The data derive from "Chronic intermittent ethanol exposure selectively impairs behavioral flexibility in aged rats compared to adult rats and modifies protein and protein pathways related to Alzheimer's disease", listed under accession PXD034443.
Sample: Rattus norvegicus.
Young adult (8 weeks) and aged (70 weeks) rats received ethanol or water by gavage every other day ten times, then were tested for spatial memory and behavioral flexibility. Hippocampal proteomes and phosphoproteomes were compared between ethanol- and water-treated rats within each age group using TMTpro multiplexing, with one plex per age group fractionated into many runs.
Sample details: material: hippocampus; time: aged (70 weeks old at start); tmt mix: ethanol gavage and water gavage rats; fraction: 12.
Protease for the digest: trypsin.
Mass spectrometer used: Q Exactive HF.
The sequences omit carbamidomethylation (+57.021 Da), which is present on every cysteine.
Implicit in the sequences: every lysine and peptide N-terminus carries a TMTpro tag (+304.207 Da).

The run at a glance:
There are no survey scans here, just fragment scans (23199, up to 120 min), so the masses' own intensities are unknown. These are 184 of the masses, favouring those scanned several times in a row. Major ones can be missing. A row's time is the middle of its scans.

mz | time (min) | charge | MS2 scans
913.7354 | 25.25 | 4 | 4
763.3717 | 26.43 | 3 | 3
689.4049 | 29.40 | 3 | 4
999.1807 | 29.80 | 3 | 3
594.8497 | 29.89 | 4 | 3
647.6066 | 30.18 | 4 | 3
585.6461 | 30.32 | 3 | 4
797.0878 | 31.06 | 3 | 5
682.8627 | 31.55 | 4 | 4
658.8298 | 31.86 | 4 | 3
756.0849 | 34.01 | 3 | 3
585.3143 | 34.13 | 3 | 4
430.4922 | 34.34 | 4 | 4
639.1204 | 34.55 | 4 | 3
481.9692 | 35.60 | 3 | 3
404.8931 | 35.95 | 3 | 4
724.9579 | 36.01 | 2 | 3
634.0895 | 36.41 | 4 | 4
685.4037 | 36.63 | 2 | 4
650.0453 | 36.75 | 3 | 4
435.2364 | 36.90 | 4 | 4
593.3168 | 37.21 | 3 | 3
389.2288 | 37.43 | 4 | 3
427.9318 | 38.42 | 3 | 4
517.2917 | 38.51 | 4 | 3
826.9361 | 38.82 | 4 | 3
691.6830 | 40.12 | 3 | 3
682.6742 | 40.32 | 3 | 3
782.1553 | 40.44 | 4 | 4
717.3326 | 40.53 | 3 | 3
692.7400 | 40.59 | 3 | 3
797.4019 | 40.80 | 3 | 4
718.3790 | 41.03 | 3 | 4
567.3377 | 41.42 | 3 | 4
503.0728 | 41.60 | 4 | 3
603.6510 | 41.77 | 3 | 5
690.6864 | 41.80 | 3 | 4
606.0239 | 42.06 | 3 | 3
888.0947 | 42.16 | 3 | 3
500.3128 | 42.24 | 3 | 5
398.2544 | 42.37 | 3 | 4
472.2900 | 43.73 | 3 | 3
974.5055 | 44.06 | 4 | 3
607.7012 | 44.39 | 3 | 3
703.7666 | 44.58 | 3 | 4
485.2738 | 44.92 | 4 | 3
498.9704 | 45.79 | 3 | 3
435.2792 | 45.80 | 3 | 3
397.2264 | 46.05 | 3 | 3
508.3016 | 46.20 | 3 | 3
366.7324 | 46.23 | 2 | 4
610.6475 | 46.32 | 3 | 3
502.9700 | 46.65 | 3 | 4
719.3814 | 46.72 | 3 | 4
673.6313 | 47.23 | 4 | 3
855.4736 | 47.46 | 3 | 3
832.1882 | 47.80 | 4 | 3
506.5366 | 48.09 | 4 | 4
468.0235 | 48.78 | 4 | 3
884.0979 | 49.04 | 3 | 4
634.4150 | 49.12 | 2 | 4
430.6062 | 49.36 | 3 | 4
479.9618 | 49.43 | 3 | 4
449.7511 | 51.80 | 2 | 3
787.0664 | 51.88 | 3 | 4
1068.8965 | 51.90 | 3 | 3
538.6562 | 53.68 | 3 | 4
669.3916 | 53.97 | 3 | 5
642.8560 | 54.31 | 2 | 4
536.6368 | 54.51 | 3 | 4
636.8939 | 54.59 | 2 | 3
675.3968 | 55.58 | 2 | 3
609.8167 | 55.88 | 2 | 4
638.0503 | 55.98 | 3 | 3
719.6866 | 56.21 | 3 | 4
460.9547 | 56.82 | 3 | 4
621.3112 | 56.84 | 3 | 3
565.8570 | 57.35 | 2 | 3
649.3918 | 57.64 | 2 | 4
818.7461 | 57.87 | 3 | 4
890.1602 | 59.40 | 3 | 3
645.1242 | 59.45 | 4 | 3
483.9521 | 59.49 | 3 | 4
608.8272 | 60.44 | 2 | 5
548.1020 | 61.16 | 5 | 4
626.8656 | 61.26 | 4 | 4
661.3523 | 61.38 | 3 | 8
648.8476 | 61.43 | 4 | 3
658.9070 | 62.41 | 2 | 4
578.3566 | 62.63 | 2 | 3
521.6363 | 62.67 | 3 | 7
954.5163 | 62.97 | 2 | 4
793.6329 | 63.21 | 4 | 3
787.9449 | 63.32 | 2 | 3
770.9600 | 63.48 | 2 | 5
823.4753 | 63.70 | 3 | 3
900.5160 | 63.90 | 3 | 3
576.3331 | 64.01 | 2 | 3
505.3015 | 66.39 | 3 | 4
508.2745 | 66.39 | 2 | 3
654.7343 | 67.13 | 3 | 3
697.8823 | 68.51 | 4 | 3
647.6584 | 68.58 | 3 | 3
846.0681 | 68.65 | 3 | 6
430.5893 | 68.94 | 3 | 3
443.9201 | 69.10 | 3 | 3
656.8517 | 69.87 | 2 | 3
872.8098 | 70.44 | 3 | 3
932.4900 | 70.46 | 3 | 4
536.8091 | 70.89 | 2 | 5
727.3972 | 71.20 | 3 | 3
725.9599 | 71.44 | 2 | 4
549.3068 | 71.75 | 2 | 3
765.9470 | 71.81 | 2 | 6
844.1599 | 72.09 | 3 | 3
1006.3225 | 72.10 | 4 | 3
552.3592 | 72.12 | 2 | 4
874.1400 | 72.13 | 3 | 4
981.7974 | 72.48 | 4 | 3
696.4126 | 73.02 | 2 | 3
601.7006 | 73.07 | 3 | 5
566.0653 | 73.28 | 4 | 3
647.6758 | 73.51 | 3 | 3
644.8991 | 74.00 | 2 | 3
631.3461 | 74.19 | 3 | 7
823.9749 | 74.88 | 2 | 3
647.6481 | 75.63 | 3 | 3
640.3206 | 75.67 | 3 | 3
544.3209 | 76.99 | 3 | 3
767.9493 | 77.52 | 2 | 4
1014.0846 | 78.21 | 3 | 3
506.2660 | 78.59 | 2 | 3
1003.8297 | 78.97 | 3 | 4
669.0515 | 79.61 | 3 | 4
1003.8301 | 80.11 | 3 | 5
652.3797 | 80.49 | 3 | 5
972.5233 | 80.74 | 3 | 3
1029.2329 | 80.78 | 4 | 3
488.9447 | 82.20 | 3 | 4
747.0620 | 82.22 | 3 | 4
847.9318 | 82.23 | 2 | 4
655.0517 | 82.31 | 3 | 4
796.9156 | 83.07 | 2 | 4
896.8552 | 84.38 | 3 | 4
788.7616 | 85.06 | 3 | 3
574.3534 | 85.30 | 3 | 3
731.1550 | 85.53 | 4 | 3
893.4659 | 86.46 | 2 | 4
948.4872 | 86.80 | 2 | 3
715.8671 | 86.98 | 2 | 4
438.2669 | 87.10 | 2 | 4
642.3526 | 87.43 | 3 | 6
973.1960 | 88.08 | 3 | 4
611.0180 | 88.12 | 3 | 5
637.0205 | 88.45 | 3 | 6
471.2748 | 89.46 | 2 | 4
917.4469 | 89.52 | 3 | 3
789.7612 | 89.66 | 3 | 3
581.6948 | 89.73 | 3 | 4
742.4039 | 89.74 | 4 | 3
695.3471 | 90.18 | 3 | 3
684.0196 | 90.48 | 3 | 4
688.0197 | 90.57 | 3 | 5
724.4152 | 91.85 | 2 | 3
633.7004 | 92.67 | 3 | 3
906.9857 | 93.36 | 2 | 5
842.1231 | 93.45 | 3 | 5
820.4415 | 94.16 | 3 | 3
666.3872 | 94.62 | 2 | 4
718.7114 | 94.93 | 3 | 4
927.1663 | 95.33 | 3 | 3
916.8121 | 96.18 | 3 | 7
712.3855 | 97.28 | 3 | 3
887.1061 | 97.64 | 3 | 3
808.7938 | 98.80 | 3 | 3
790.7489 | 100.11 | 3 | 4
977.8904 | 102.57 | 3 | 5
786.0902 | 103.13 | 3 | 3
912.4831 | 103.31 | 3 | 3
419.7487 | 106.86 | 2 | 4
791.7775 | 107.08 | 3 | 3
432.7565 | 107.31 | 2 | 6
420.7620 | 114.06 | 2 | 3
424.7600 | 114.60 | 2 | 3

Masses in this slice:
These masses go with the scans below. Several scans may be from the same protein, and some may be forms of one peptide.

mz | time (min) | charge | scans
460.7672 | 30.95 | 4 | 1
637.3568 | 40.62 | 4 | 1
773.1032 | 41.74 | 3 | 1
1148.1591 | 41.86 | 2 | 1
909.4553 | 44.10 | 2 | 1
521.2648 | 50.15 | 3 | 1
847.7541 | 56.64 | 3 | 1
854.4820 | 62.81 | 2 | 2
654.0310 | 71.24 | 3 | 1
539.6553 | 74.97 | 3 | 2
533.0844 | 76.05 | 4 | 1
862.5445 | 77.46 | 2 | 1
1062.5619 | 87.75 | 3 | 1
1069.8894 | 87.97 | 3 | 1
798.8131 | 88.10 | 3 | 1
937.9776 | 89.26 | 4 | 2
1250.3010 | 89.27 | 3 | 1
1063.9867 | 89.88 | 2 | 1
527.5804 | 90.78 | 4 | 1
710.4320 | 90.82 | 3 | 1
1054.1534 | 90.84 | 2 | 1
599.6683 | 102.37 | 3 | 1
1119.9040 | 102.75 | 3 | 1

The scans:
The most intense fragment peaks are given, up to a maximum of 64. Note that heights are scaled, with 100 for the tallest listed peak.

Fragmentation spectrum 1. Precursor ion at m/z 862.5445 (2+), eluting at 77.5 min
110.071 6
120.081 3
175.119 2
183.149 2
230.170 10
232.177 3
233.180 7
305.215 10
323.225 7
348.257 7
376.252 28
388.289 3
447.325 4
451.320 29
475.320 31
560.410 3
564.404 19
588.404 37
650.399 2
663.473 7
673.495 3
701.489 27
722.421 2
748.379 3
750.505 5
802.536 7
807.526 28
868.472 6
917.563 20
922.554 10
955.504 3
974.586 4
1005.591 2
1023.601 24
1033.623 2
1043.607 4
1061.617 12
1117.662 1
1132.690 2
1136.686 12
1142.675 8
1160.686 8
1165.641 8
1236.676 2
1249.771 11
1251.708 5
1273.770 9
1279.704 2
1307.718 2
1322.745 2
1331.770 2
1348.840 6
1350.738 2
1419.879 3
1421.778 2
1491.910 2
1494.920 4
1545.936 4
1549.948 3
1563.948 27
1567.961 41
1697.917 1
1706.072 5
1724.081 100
ID: AVLITDGSVLK
Confidence: 99%
Fragment ions: y1 (451.32) | y2 (564.40) | y3 (663.47) | y4 (750.51) | y5 (807.53) | y6 (922.55) | y7 (1023.60) | y8 (1136.69) | y9 (1249.77) | y10 (1348.84) | b1 (376.25) | b2 (475.32) | b3 (588.40) | b4 (701.49) | b5 (802.54) | b6 (917.56) | b7 (974.59) | b8 (1061.62) | b9 (1160.69) | b10 (1273.77) | y7-18 (1005.59) | b8-18 (1043.61) | b9-18 (1142.68) | a1 (348.26) | a2 (447.33) | a3 (560.41) | a4 (673.50) | a8 (1033.62) | a9 (1132.69) | precursor (1724.08) | cleaved tag (305.22)

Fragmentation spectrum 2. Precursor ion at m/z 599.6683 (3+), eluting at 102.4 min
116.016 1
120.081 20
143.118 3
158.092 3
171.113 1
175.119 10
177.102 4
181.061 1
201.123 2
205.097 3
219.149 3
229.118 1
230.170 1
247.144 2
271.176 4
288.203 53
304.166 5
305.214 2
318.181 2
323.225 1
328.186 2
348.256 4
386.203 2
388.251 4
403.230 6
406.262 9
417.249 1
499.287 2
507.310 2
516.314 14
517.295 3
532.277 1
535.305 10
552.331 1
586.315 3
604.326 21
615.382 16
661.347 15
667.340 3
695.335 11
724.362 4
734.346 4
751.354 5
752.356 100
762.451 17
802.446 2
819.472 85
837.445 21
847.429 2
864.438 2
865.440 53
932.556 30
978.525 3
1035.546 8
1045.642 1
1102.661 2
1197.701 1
ID: TECGLLGFVLDLR
Confidence: 99%
Fragment ions: y1 (175.12) | y2 (288.20) | y3 (403.23) | y4 (516.31) | y5 (615.38) | y6 (762.45) | y7 (819.47) | y8 (932.56) | y9 (1045.64) | y10 (1102.66) | b1 (406.26) | b2 (535.31) | b3 (695.34) | b4 (752.36) | b5 (865.44) | b6 (978.53) | b7 (1035.55) | y1-17 (158.09) | y2-17 (271.18) | y3-17 (386.20) | y4-17 (499.29) | y7-17 (802.45) | b2-18 (517.30) | b4-18 (734.35) | b5-18 (847.43) | a2 (507.31) | a3 (667.34) | a4 (724.36) | a5 (837.45) | internal-GL-28 (143.12) | internal-GL (171.11) | internal-GF-28 (177.10) | internal-LD-28 (201.12) | internal-GF (205.10) | internal-FV-28 (219.15) | internal-LD (229.12) | internal-FV (247.14) | internal-GFV (304.17) | internal-LGF (318.18) | internal-VLD (328.19) | internal-LGFV (417.25) | F immonium (120.08) | cleaved tag (305.21)

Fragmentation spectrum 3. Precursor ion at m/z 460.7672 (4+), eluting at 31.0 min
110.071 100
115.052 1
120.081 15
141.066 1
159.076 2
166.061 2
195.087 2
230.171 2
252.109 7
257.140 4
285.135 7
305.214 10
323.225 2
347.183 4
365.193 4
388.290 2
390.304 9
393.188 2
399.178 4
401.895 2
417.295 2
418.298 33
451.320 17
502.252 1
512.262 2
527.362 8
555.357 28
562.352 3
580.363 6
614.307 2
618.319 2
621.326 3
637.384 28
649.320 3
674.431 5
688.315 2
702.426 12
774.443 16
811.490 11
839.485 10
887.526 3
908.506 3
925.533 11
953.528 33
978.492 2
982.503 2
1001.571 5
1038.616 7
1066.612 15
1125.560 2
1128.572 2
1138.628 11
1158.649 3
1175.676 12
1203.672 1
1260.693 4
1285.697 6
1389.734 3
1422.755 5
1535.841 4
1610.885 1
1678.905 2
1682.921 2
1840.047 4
ID: IHFHNLHGEK
Confidence: 99%
Fragment ions: y1 (451.32) | y2 (580.36) | y3 (637.38) | y4 (774.44) | y5 (887.53) | y6 (1001.57) | y7 (1138.63) | y8 (1285.70) | y9 (1422.76) | b1 (418.30) | b2 (555.36) | b3 (702.43) | b4 (839.49) | b5 (953.53) | b6 (1066.61) | b7 (1203.67) | b7(3+) (401.90) | b8 (1260.69) | b9 (1389.73) | y2-18 (562.35) | a1 (390.30) | a2 (527.36) | a3 (674.43) | a4 (811.49) | a5 (925.53) | a6 (1038.62) | a7 (1175.68) | precursor (1840.05) | internal-HG (195.09) | internal-HN (252.11) | internal-HF-28 (257.14) | internal-HF (285.14) | internal-HNL (365.19) | internal-FHN (399.18) | internal-HNLH (502.25) | internal-FHNL (512.26) | H immonium (110.07) | F immonium (120.08) | cleaved tag (305.21)

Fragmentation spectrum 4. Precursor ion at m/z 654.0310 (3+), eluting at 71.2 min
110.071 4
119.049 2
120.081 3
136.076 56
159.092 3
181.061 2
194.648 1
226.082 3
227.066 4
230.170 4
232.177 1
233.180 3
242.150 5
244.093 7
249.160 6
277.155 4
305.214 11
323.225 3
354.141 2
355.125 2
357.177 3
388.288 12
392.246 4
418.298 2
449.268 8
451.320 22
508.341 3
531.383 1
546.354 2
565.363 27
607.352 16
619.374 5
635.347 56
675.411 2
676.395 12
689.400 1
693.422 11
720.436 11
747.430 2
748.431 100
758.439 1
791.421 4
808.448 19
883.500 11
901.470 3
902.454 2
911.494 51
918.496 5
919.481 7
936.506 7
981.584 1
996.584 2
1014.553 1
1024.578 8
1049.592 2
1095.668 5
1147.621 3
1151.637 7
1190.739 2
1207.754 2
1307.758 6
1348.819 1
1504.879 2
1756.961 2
ID: SGWLYLQDQNK
Confidence: 99%
Fragment ions: y1 (451.32) | y2 (565.36) | y3 (693.42) | y4 (808.45) | y5 (936.51) | y6 (1049.59) | b1 (392.25) | b2 (449.27) | b3 (635.35) | b4 (748.43) | b5 (911.49) | b6 (1024.58) | y3-18 (675.41) | y3-17 (676.40) | y4-17 (791.42) | y5-18 (918.50) | y5-17 (919.48) | a3 (607.35) | a4 (720.44) | a5 (883.50) | a6 (996.58) | internal-LQ (242.15) | internal-QD (244.09) | internal-LY-28 (249.16) | internal-LY (277.16) | internal-LQD (357.18) | Y immonium (136.08) | W immonium (159.09) | cleaved tag (305.21)

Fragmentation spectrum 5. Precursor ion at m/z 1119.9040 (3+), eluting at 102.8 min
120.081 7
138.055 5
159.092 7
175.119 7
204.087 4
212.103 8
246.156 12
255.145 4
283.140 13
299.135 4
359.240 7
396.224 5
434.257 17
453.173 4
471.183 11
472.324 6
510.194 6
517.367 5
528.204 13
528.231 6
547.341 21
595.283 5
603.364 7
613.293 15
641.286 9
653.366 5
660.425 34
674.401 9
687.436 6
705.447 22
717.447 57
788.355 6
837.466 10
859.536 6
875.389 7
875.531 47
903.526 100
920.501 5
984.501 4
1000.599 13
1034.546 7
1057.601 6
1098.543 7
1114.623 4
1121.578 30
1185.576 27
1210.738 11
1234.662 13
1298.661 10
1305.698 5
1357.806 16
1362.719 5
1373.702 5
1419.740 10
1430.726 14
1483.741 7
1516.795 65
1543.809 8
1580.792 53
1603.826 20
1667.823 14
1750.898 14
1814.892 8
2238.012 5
ID: EIIGWPGGSGDGIFSPGGAISNM[Oxidation]YAMLIAR
Confidence: 99%
Fragment ions: y1 (175.12) | y2 (246.16) | y3 (359.24) | y4 (472.32) | y5 (603.36) | y6 (674.40) | y7 (837.47) | y8 (984.50) | y9 (1098.54) | y10 (1185.58) | y11 (1298.66) | y14 (1483.74) | y15 (1580.79) | y16 (1667.82) | y17 (1814.89) | b1 (434.26) | b2 (547.34) | b3 (660.43) | b4 (717.45) | b5 (903.53) | b7 (1057.60) | b8 (1114.62) | b11 (1373.70) | b12 (1430.73) | b13 (1543.81) | y8-64 (920.50) | y9-64 (1034.55) | y10-64 (1121.58) | y11-64 (1234.66) | y12-64 (1305.70) | y13-64 (1362.72) | y14-64 (1419.74) | y15-64 (1516.80) | y16-64 (1603.83) | y17-64 (1750.90) | a5 (875.53) | internal-PGG (212.10) | internal-PGGA (283.14) | internal-PGGS (299.14) | internal-PGGAI (396.22) | internal-PGGSGD (471.18) | F immonium (120.08) | W immonium (159.09)

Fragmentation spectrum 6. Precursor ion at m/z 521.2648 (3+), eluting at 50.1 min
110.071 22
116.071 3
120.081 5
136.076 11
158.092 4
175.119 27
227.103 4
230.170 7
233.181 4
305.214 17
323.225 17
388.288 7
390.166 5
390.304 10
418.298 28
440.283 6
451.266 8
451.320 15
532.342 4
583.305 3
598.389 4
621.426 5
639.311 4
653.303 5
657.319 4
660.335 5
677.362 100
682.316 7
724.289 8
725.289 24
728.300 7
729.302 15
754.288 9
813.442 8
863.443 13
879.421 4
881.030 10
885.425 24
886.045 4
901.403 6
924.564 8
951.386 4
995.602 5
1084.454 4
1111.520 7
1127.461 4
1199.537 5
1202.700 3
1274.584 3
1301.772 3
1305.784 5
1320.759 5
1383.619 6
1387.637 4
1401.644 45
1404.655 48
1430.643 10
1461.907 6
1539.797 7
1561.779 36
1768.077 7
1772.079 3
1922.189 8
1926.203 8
ID: INESDPEYLR with a sodium ion in place of a proton (+21.982 Da); the site is not settled
Confidence: 90%
Fragment ions: y1 (175.12) | y3 (451.27) | y5 (677.36) | y7 (901.40) | b1 (418.30) | b2 (532.34) | b5 (885.43) | b7 (1111.52) | b8 (1274.58) | y1-17 (158.09) | y5-17 (660.34) | y9-17 (1127.46) | a1 (390.30) | precursor (1561.78) | internal-PEY (390.17) | Y immonium (136.08) | cleaved tag (305.21)

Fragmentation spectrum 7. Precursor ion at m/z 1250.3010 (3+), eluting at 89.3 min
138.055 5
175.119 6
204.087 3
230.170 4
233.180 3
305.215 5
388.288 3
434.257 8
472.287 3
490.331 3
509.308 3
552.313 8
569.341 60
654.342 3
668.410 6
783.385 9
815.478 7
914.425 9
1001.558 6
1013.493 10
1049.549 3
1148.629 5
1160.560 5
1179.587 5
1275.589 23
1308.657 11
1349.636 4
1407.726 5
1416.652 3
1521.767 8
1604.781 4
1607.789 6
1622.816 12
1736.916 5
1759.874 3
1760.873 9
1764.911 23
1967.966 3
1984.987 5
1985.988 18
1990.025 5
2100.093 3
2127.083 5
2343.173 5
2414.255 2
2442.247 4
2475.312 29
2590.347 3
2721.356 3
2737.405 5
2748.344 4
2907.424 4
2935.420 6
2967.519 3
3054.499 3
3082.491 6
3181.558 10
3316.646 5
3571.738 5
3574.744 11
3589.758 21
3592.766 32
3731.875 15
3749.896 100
ID: EGYEMVFDGKPQHTNVCFWFVPPSLR
Confidence: 99%
Fragment ions: y1 (175.12) | y4 (472.29) | y5 (569.34) | y6 (668.41) | y7 (815.48) | y8 (1001.56) | y9 (1148.63) | y10 (1308.66) | y11 (1407.73) | y12 (1521.77) | y13 (1622.82) | y14 (1759.87) | y16 (1984.99) | b1 (434.26) | b3 (654.34) | b4 (783.39) | b5 (914.43) | b6 (1013.49) | b7 (1160.56) | b8 (1275.59) | b10 (1764.91) | b12 (1990.03) | b13 (2127.08) | b18 (2748.34) | y5-17 (552.31) | y16-17 (1967.97) | a10 (1736.92) | internal-GK (490.33) | cleaved tag (305.22)

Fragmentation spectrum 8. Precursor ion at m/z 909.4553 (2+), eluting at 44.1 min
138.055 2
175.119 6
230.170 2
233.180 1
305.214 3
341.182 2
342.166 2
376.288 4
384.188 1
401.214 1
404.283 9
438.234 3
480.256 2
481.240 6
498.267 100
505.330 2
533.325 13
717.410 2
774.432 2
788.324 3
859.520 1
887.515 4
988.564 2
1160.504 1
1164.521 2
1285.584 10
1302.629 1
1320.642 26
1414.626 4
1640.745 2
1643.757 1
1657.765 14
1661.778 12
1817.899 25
ID: VEPSGITCGDPPER
Confidence: 99%
Fragment ions: y1 (175.12) | y3 (401.21) | y4 (498.27) | y12 (1285.58) | y13 (1414.63) | b1 (404.28) | b2 (533.33) | b4 (717.41) | b5 (774.43) | b6 (887.52) | b7 (988.56) | b10 (1320.64) | y3-17 (384.19) | y4-18 (480.26) | y4-17 (481.24) | b10-18 (1302.63) | a1 (376.29) | a2 (505.33) | a6 (859.52) | precursor (1817.90) | cleaved tag (305.21)

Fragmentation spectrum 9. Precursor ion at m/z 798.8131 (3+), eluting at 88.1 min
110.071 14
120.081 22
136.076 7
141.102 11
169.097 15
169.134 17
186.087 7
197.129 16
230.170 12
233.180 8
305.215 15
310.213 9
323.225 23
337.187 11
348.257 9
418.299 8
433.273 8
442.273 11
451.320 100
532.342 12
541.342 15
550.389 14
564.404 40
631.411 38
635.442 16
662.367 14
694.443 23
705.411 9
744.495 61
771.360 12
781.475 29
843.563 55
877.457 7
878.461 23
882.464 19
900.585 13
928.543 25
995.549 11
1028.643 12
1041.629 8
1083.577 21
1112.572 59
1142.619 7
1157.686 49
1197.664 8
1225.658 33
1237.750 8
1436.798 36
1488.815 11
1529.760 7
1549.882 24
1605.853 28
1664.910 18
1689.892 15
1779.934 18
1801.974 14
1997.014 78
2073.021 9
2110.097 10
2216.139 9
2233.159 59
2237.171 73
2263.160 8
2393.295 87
ID: QVVLVGQEPVLFSGSVK
Confidence: 99%
Fragment ions: y1 (451.32) | y2 (550.39) | y4 (694.44) | y5 (781.48) | y6 (928.54) | y7 (1041.63) | y9 (1237.75) | b1 (433.27) | b2 (532.34) | b3 (631.41) | b4 (744.50) | b5 (843.56) | b6 (900.59) | b7 (1028.64) | b8 (1157.69) | y3-18(2+) (310.21) | F immonium (120.08) | cleaved tag (305.22)

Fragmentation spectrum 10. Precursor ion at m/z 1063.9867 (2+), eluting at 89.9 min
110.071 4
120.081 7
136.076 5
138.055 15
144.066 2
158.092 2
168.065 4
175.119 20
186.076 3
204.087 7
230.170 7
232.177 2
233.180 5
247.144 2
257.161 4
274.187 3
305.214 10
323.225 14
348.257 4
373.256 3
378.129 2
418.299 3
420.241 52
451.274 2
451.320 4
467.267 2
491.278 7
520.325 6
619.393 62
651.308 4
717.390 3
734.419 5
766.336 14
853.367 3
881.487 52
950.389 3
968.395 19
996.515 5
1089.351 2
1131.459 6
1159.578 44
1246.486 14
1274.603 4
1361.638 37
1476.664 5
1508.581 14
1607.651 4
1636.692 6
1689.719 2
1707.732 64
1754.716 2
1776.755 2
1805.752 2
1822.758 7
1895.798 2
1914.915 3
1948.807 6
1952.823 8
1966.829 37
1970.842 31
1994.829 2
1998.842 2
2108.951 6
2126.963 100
ID: N[Deamidated]ACDSDYDFDVFVVR
Confidence: 99%
Fragment ions: y1 (175.12) | y2 (274.19) | y3 (373.26) | y4 (520.33) | y5 (619.39) | y6 (734.42) | y7 (881.49) | y8 (996.52) | y9 (1159.58) | y10 (1274.60) | y11 (1361.64) | y12 (1476.66) | y13 (1636.69) | y14 (1707.73) | b1 (420.24) | b2 (491.28) | b3 (651.31) | b4 (766.34) | b5 (853.37) | b6 (968.40) | b7 (1131.46) | b8 (1246.49) | b10 (1508.58) | b11 (1607.65) | b12 (1754.72) | y1-17 (158.09) | y2-17 (257.16) | y6-17 (717.39) | y14-18 (1689.72) | b6-18 (950.39) | precursor (2126.96) | internal-VF (247.14) | internal-DFD (378.13) | F immonium (120.08) | Y immonium (136.08) | cleaved tag (305.21)

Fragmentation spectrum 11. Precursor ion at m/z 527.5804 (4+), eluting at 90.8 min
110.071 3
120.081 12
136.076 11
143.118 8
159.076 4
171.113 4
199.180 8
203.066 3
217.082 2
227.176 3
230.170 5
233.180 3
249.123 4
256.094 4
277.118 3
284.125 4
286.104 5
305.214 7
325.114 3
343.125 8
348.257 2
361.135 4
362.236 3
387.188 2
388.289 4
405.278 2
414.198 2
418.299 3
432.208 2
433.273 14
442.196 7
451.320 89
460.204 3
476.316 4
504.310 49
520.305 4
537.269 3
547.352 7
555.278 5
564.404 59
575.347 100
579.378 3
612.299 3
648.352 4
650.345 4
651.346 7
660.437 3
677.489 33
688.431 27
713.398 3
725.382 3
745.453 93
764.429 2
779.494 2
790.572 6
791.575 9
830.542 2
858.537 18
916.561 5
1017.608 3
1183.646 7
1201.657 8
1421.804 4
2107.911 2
ID: GAAALGIGTDSVILIK
Confidence: 99%
Fragment ions: y1 (451.32) | y2 (564.40) | y3 (677.49) | y4 (790.57) | b1 (362.24) | b2 (433.27) | b3 (504.31) | b4 (575.35) | b5 (688.43) | b6 (745.45) | b7 (858.54) | a2 (405.28) | a3 (476.32) | a4 (547.35) | a5 (660.44) | a7 (830.54) | internal-LG-28 (143.12) | internal-GT (159.08) | internal-LG (171.11) | internal-IL-28 (199.18) | internal-DS (203.07) | internal-TD (217.08) | internal-IL (227.18) | internal-GTDS (361.14) | internal-IGTD (387.19) | cleaved tag (305.21)

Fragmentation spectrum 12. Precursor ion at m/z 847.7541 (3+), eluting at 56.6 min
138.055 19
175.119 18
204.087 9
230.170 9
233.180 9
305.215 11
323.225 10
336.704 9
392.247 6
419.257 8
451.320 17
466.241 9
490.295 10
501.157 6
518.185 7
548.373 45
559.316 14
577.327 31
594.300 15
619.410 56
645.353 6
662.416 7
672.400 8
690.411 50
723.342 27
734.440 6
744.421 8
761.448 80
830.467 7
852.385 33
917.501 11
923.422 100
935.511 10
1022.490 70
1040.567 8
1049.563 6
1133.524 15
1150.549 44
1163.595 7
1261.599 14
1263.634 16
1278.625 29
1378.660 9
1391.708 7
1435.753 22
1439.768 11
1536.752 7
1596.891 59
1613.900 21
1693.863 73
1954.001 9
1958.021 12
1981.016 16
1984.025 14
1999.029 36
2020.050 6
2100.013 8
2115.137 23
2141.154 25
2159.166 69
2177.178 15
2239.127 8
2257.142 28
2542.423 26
ID: NASLASSNNDLQVAEEQYQR
Confidence: 99%
Fragment ions: y1 (175.12) | y3 (466.24) | y4 (594.30) | y5 (723.34) | y6 (852.39) | y7 (923.42) | y8 (1022.49) | y9 (1150.55) | y10 (1263.63) | y11 (1378.66) | b1 (419.26) | b2 (490.30) | b3 (577.33) | b4 (690.41) | b5 (761.45) | b7 (935.51) | b8 (1049.56) | b9 (1163.60) | b10 (1278.63) | b11 (1391.71) | y9-17 (1133.52) | b3-18 (559.32) | b4-18 (672.40) | b5-17 (744.42) | b6-18 (830.47) | b7-18 (917.50) | b10-17 (1261.60) | a4 (662.42) | cleaved tag (305.22)

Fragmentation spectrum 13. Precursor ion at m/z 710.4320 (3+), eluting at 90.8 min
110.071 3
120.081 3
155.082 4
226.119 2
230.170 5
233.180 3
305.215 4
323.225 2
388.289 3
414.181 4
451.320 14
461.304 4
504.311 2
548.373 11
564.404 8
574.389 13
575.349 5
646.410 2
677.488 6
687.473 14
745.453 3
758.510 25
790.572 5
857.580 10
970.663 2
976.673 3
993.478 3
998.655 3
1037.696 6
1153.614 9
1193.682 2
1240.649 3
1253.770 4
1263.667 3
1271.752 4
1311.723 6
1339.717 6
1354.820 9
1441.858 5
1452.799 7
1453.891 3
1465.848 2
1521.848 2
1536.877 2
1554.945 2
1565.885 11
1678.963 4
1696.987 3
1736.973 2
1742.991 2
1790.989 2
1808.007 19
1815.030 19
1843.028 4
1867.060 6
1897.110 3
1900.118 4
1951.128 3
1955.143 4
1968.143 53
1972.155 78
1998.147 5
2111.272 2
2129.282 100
Compared with scan 11, the neutral mass is about 21.98 Da heavier. Recurring here: that scan's b3, b4, b6, y1, y2, y3 and y4.
ID: GAAALGIGTDSVILIK plus a sodium ion in place of a proton (+21.982 Da), site not determined
Confidence: 90%
Fragment ions: y1 (451.32) | y2 (564.40) | y3 (677.49) | y4 (790.57) | y6 (976.67) | y9 (1271.75) | y11 (1441.86) | y12 (1554.95) | b3 (504.31) | b4 (575.35) | b6 (745.45) | b10 (1153.61) | b11 (1240.65) | b12 (1339.72) | b13 (1452.80) | b14 (1565.89) | b15 (1678.96) | a12 (1311.72) | precursor (2129.28) | cleaved tag (305.22)

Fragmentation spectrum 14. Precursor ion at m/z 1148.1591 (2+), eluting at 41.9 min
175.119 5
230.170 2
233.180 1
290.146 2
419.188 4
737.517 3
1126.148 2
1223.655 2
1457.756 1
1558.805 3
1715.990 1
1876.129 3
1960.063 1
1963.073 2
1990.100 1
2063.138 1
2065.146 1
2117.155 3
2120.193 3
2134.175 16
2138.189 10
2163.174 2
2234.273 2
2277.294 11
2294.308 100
ID: KTSFGSLKDEDR
Confidence: 90%
Fragment ions: y1 (175.12) | y2 (290.15) | y3 (419.19) | y8 (1223.66) | y10 (1457.76) | y11 (1558.81) | b1 (737.52)

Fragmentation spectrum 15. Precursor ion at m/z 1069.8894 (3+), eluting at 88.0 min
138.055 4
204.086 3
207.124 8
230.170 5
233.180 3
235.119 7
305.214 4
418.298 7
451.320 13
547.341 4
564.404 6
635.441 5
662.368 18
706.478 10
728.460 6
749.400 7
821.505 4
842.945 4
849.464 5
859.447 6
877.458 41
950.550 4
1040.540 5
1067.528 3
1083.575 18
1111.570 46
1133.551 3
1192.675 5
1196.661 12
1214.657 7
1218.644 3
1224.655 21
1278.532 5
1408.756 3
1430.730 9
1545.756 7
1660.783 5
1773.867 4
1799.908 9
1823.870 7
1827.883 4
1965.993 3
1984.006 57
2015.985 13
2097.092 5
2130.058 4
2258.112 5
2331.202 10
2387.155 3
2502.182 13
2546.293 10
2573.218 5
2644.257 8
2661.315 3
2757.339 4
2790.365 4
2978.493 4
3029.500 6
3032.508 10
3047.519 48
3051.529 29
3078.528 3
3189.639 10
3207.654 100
ID: IEDSQPHIPLIDDTDLEEDAALK with a sodium ion in place of a proton (+21.982 Da); the site is not settled
Confidence: 90%
Fragment ions: y1 (451.32) | y2 (564.40) | y3 (635.44) | y4 (706.48) | y5 (821.51) | y6 (950.55) | y8 (1192.68) | y10 (1430.73) | y11 (1545.76) | y12 (1660.78) | y13 (1773.87) | y15 (1984.01) | y16 (2097.09) | y18 (2331.20) | y20 (2546.29) | y21 (2661.32) | y22 (2790.37) | b1 (418.30) | b2 (547.34) | b3 (662.37) | b4 (749.40) | b5 (877.46) | b7 (1111.57) | b8 (1224.66) | b15 (2015.99) | b17 (2258.11) | b18 (2387.16) | b19 (2502.18) | b20 (2573.22) | b21 (2644.26) | b22 (2757.34) | y15-18 (1965.99) | y16-17(2+) (1040.54) | b5-18 (859.45) | a5 (849.46) | a7 (1083.58) | a8 (1196.66) | precursor (3207.65) | internal-PH-28 (207.12) | internal-PH (235.12) | cleaved tag (305.21)

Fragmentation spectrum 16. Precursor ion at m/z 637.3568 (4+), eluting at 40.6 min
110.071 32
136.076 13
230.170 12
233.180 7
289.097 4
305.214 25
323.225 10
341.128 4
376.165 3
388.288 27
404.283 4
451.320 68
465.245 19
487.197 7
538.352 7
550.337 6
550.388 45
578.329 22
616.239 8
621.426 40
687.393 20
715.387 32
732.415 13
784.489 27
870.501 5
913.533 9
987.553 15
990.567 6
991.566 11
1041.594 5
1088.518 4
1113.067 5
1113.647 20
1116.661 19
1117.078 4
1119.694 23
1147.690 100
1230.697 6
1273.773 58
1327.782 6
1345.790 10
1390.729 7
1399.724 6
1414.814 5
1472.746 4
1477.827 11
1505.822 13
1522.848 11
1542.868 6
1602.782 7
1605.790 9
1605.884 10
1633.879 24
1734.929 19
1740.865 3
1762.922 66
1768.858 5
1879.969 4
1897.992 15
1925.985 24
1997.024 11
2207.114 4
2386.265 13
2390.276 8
ID: CIHKPTCQEYAVK
Confidence: 99%
Fragment ions: y1 (451.32) | y2 (550.39) | y3 (621.43) | y4 (784.49) | y5 (913.53) | y6 (1041.59) | y9 (1399.72) | b1 (465.25) | b2 (578.33) | b3 (715.39) | b4 (1147.69) | b6 (1345.79) | b7 (1505.82) | b8 (1633.88) | b9 (1762.92) | b10 (1925.99) | b11 (1997.02) | b6-18 (1327.78) | a2 (550.34) | a3 (687.39) | a4 (1119.69) | a7 (1477.83) | a8 (1605.88) | a9 (1734.93) | a10 (1897.99) | internal-CQ (289.10) | internal-PTCQ (487.20) | internal-PTCQE (616.24) | H immonium (110.07) | Y immonium (136.08) | cleaved tag (305.21)

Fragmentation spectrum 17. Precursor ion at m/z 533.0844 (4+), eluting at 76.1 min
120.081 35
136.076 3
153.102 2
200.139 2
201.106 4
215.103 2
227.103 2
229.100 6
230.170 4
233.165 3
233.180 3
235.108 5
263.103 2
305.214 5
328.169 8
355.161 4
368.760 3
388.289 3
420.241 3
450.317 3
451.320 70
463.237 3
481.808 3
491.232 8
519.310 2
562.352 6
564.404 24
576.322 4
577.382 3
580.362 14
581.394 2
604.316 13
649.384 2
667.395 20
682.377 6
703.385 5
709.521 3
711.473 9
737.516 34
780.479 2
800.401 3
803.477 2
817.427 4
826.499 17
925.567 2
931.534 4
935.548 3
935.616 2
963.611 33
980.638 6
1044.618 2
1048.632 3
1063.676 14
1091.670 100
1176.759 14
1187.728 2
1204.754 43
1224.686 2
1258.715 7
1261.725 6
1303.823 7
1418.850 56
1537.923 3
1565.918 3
ID: KPEQIVDFLK
Confidence: 99%
Fragment ions: y1 (451.32) | y2 (564.40) | y3 (711.47) | y4 (826.50) | y5 (925.57) | b1 (737.52) | b3 (963.61) | b4 (1091.67) | b5 (1204.75) | b6 (1303.82) | b7 (1418.85) | b8 (1565.92) | b5-17 (1187.73) | a1 (709.52) | a3 (935.62) | a4 (1063.68) | a5 (1176.76) | a8 (1537.92) | internal-VD (215.10) | internal-PE (227.10) | internal-DF-28 (235.11) | internal-DF (263.10) | internal-PEQ (355.16) | F immonium (120.08) | cleaved tag (305.21)

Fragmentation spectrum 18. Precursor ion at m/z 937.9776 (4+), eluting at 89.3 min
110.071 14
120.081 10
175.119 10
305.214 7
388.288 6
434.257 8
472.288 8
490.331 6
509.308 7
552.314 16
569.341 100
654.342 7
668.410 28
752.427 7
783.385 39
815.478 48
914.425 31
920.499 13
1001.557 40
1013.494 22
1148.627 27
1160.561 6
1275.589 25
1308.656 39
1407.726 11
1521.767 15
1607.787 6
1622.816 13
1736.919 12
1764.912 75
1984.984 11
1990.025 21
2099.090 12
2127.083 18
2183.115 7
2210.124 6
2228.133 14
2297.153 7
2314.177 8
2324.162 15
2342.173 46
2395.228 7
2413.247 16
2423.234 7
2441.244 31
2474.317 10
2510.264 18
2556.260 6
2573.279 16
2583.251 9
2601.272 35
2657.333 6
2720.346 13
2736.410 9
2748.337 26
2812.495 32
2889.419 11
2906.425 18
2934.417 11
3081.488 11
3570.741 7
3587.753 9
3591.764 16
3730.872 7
The same neutral mass as scan 7, in a different charge state and at about the same time. Recurring here: scan 7's y7, y8, y9, y10, y11, y12, y13 and y16.
ID: EGYEMVFDGKPQHTNVCFWFVPPSLR
Confidence: 99%
Fragment ions: y1 (175.12) | y4 (472.29) | y5 (569.34) | y6 (668.41) | y7 (815.48) | y8 (1001.56) | y9 (1148.63) | y10 (1308.66) | y11 (1407.73) | y12 (1521.77) | y13 (1622.82) | y16 (1984.98) | y18 (2474.32) | y20 (2736.41) | b1 (434.26) | b3 (654.34) | b4 (783.39) | b5 (914.43) | b6 (1013.49) | b7 (1160.56) | b8 (1275.59) | b10 (1764.91) | b12 (1990.03) | b13 (2127.08) | b14 (2228.13) | b15 (2342.17) | b16 (2441.24) | b17 (2601.27) | b18 (2748.34) | b19 (2934.42) | b20 (3081.49) | y5-17 (552.31) | b14-18 (2210.12) | b15-18 (2324.16) | b16-18 (2423.23) | b17-18 (2583.25) | a10 (1736.92) | a13 (2099.09) | a15 (2314.18) | a16 (2413.25) | a17 (2573.28) | a18 (2720.35) | a19 (2906.43) | internal-GK (490.33) | internal-FDGK (752.43) | H immonium (110.07) | F immonium (120.08) | cleaved tag (305.21)

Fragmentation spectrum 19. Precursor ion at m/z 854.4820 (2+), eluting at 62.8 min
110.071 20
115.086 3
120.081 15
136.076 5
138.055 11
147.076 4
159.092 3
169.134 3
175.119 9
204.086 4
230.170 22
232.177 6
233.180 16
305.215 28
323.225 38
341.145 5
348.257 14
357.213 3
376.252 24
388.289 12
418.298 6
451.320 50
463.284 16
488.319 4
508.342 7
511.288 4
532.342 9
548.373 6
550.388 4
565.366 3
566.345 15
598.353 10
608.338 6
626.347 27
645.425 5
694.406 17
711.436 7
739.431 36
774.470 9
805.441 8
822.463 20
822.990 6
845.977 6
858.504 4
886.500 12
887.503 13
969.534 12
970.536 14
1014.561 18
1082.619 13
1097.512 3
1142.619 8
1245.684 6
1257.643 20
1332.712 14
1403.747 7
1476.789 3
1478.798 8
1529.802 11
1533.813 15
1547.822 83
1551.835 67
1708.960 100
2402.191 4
ID: ASYLFQQDK
Confidence: 99%
Fragment ions: y1 (451.32) | y2 (566.35) | y3 (694.41) | y4 (822.46) | y5 (969.53) | y6 (1082.62) | y7 (1245.68) | y8 (1332.71) | b1 (376.25) | b2 (463.28) | b3 (626.35) | b4 (739.43) | b5 (886.50) | b6 (1014.56) | b7 (1142.62) | b8 (1257.64) | y4-17 (805.44) | b3-18 (608.34) | a1 (348.26) | a3 (598.35) | a4 (711.44) | a5 (858.50) | precursor-17(2+) (845.98) | F immonium (120.08) | Y immonium (136.08) | cleaved tag (305.22) | b5 13C (887.50) | y5 13C (970.54)

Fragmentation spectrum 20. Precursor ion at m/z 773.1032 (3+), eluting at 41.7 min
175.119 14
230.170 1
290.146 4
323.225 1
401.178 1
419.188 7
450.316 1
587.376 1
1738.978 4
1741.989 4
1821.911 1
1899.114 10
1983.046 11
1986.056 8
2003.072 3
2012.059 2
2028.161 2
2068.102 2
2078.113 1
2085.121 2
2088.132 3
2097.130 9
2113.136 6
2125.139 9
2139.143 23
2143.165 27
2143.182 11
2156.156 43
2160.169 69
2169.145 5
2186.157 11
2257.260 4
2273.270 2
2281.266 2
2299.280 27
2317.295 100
ID: KTSFGSLKDEDR + a sodium ion in place of a proton (+21.982 Da) (site open)
Confidence: 40%
Fragment ions: y1 (175.12) | y2 (290.15) | y3 (419.19) | b9 (1899.11) | b10 (2028.16) | b11 (2143.18) | y3-18 (401.18) | precursor (2317.30)

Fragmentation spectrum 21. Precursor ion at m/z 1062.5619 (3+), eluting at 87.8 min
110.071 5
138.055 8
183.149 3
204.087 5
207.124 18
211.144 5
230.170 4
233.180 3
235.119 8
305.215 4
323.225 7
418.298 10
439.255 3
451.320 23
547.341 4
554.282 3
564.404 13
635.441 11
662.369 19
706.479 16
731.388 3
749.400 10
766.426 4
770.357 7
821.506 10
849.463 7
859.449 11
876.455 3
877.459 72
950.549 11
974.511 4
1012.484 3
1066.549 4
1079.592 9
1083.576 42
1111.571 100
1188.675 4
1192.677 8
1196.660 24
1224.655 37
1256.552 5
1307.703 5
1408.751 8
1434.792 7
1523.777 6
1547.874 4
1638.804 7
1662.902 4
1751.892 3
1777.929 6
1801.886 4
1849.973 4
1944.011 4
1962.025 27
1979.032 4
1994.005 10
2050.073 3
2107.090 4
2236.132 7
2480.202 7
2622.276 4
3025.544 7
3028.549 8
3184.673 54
Relative to scan 15, the neutral mass is about 21.98 Da lighter. Shared peaks include that scan's b8, y1, y2, y3, y4, y5, y6 and y8. Moved by the same mass: that scan's b15 to 1994.01, b17 to 2236.13, b19 to 2480.20, b21 to 2622.28, y10 to 1408.75.
ID: IEDSQPHIPLIDDTDLEEDAALK
Confidence: 99%
Fragment ions: y1 (451.32) | y2 (564.40) | y3 (635.44) | y4 (706.48) | y5 (821.51) | y6 (950.55) | y7 (1079.59) | y8 (1192.68) | y9 (1307.70) | y10 (1408.75) | y11 (1523.78) | y12 (1638.80) | y13 (1751.89) | y13(2+) (876.46) | y15 (1962.03) | b1 (418.30) | b2 (547.34) | b3 (662.37) | b4 (749.40) | b5 (877.46) | b6 (974.51) | b7 (1111.57) | b8 (1224.66) | b10 (1434.79) | b11 (1547.87) | b12 (1662.90) | b13 (1777.93) | b15 (1994.01) | b16 (2107.09) | b17 (2236.13) | b19 (2480.20) | b21 (2622.28) | y15-18 (1944.01) | b4-18 (731.39) | b5-18 (859.45) | a5 (849.46) | a7 (1083.58) | a8 (1196.66) | internal-IP-28 (183.15) | internal-PH-28 (207.12) | internal-IP (211.14) | internal-PH (235.12) | internal-PLID (439.26) | internal-PLIDD (554.28) | H immonium (110.07) | cleaved tag (305.22)

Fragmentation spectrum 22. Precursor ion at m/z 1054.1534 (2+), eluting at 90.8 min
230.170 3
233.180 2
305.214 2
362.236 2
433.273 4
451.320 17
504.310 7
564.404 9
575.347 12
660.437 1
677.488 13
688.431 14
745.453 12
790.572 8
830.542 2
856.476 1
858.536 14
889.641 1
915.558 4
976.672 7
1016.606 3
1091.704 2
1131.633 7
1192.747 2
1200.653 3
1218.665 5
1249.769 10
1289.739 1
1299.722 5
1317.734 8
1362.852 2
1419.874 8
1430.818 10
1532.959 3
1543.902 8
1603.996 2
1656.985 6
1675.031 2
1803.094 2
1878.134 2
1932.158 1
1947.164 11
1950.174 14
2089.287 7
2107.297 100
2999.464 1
Same neutral mass as scan 11, at another charge and at about the same time. The peaks in common include scan 11's b4, b5, b6, b7, y1, y2, y3 and y4.
ID: GAAALGIGTDSVILIK
Confidence: 99%
Fragment ions: y1 (451.32) | y2 (564.40) | y3 (677.49) | y4 (790.57) | y5 (889.64) | y6 (976.67) | y7 (1091.70) | y8 (1192.75) | y9 (1249.77) | y10 (1362.85) | y11 (1419.87) | y12 (1532.96) | y13 (1604.00) | y14 (1675.03) | b1 (362.24) | b2 (433.27) | b3 (504.31) | b4 (575.35) | b5 (688.43) | b6 (745.45) | b7 (858.54) | b8 (915.56) | b9 (1016.61) | b10 (1131.63) | b11 (1218.67) | b12 (1317.73) | b13 (1430.82) | b14 (1543.90) | b15 (1656.99) | b11-18 (1200.65) | b12-18 (1299.72) | a5 (660.44) | a7 (830.54) | a12 (1289.74) | precursor (2107.30) | cleaved tag (305.21)

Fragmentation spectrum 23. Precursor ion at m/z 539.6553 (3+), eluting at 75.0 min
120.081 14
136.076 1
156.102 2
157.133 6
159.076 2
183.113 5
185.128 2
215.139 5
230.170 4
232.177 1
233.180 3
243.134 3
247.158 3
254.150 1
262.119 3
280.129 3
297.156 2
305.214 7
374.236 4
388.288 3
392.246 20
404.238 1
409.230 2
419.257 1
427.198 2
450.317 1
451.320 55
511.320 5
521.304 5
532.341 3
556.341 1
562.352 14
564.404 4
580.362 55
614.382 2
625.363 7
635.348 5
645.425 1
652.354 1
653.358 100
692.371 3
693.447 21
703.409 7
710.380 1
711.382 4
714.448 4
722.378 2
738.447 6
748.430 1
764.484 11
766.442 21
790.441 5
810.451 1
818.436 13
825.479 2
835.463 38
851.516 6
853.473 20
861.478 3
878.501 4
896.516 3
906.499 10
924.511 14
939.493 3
ID: SFNLSALEK
Confidence: 99%
Fragment ions: y1 (451.32) | y2 (580.36) | y3 (693.45) | y4 (764.48) | y5 (851.52) | b1 (392.25) | b3 (653.36) | b4 (766.44) | b5 (853.47) | b6 (924.51) | y2-18 (562.35) | y4-17(2+) (374.24) | b2-18 (521.30) | b3-18 (635.35) | b4-18 (748.43) | b5-18 (835.46) | b6-18 (906.50) | a2 (511.32) | a3 (625.36) | a4 (738.45) | a5 (825.48) | a6 (896.52) | internal-AL-28 (157.13) | internal-SA (159.08) | internal-AL (185.13) | internal-LE-28 (215.14) | internal-LE (243.13) | internal-FN (262.12) | F immonium (120.08) | cleaved tag (305.21)

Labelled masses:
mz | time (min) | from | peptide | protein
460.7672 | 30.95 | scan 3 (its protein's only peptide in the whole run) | IHFHNLHGEK | Rdh11 (rests on one peptide)
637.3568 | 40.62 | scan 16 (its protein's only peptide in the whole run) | CIHKPTCQEYAVK | Phkg1 (rests on one peptide)
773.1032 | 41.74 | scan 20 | KTSFGSLKDEDR with a sodium ion in place of a proton (+21.982 Da); the site is not settled (only a guess) | Ndufv1, if the peptide is right
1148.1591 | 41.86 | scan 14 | KTSFGSLKDEDR | Ndufv1
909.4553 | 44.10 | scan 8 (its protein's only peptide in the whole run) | VEPSGITCGDPPER | Ntng2 (rests on one peptide)
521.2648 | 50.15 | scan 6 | INESDPEYLR with a sodium ion in place of a proton (+21.982 Da); the site is not settled | Add3
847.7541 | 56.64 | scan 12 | NASLASSNNDLQVAEEQYQR | Golga3
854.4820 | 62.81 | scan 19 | ASYLFQQDK | Gad2 (or a close relative)
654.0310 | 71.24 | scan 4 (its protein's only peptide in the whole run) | SGWLYLQDQNK | Syt12 (rests on one peptide)
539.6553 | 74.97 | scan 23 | SFNLSALEK | Apeh
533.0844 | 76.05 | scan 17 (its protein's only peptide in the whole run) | KPEQIVDFLK | Ppp6r3 (rests on one peptide)
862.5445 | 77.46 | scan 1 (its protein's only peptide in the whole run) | AVLITDGSVLK | Chm (rests on one peptide)
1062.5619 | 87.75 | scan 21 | IEDSQPHIPLIDDTDLEEDAALK | Atp2b2
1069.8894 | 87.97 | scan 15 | IEDSQPHIPLIDDTDLEEDAALK with a sodium ion in place of a proton (+21.982 Da); the site is not settled | Atp2b2
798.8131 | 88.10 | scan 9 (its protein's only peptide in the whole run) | QVVLVGQEPVLFSGSVK | Tap2 (rests on one peptide)
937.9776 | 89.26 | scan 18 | EGYEMVFDGKPQHTNVCFWFVPPSLR | Gad2
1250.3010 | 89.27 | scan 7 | EGYEMVFDGKPQHTNVCFWFVPPSLR | Gad2
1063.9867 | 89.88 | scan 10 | N[Deamidated]ACDSDYDFDVFVVR | Ndufv1
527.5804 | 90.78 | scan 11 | GAAALGIGTDSVILIK | Gad2
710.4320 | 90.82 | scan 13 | GAAALGIGTDSVILIK and a sodium ion in place of a proton (+21.982 Da), position not fixed by the fragments | Gad2
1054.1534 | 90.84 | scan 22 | GAAALGIGTDSVILIK | Gad2
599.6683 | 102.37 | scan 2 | TECGLLGFVLDLR | Atp2b2
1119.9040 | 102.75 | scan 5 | EIIGWPGGSGDGIFSPGGAISNM[Oxidation]YAMLIAR | Gad2

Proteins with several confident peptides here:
- Scans 2, 15 and 21: 2 peptides of Plasma membrane calcium-transporting ATPase 2 (Atp2b2, P11506). These scans cover residues 569-581 and 1175-1197 of its 1243 residues.
- Scans 5, 7, 11, 13, 18, 19 and 22: 4 peptides of Glutamate decarboxylase 2 (Gad2, Q05683). These scans cover residues 226-255, 288-303, 423-431 and 489-514 of its 585 residues. 1 of the peptides could also come from a close relative.
- Scans 10 and 14: 2 peptides of NADH dehydrogenase [ubiquinone] flavoprotein 1, mitochondrial (Ndufv1, A0A8I6ALF5). These scans cover residues 29-40 and 185-199 of its 464 residues. Scan 20 may belong here too.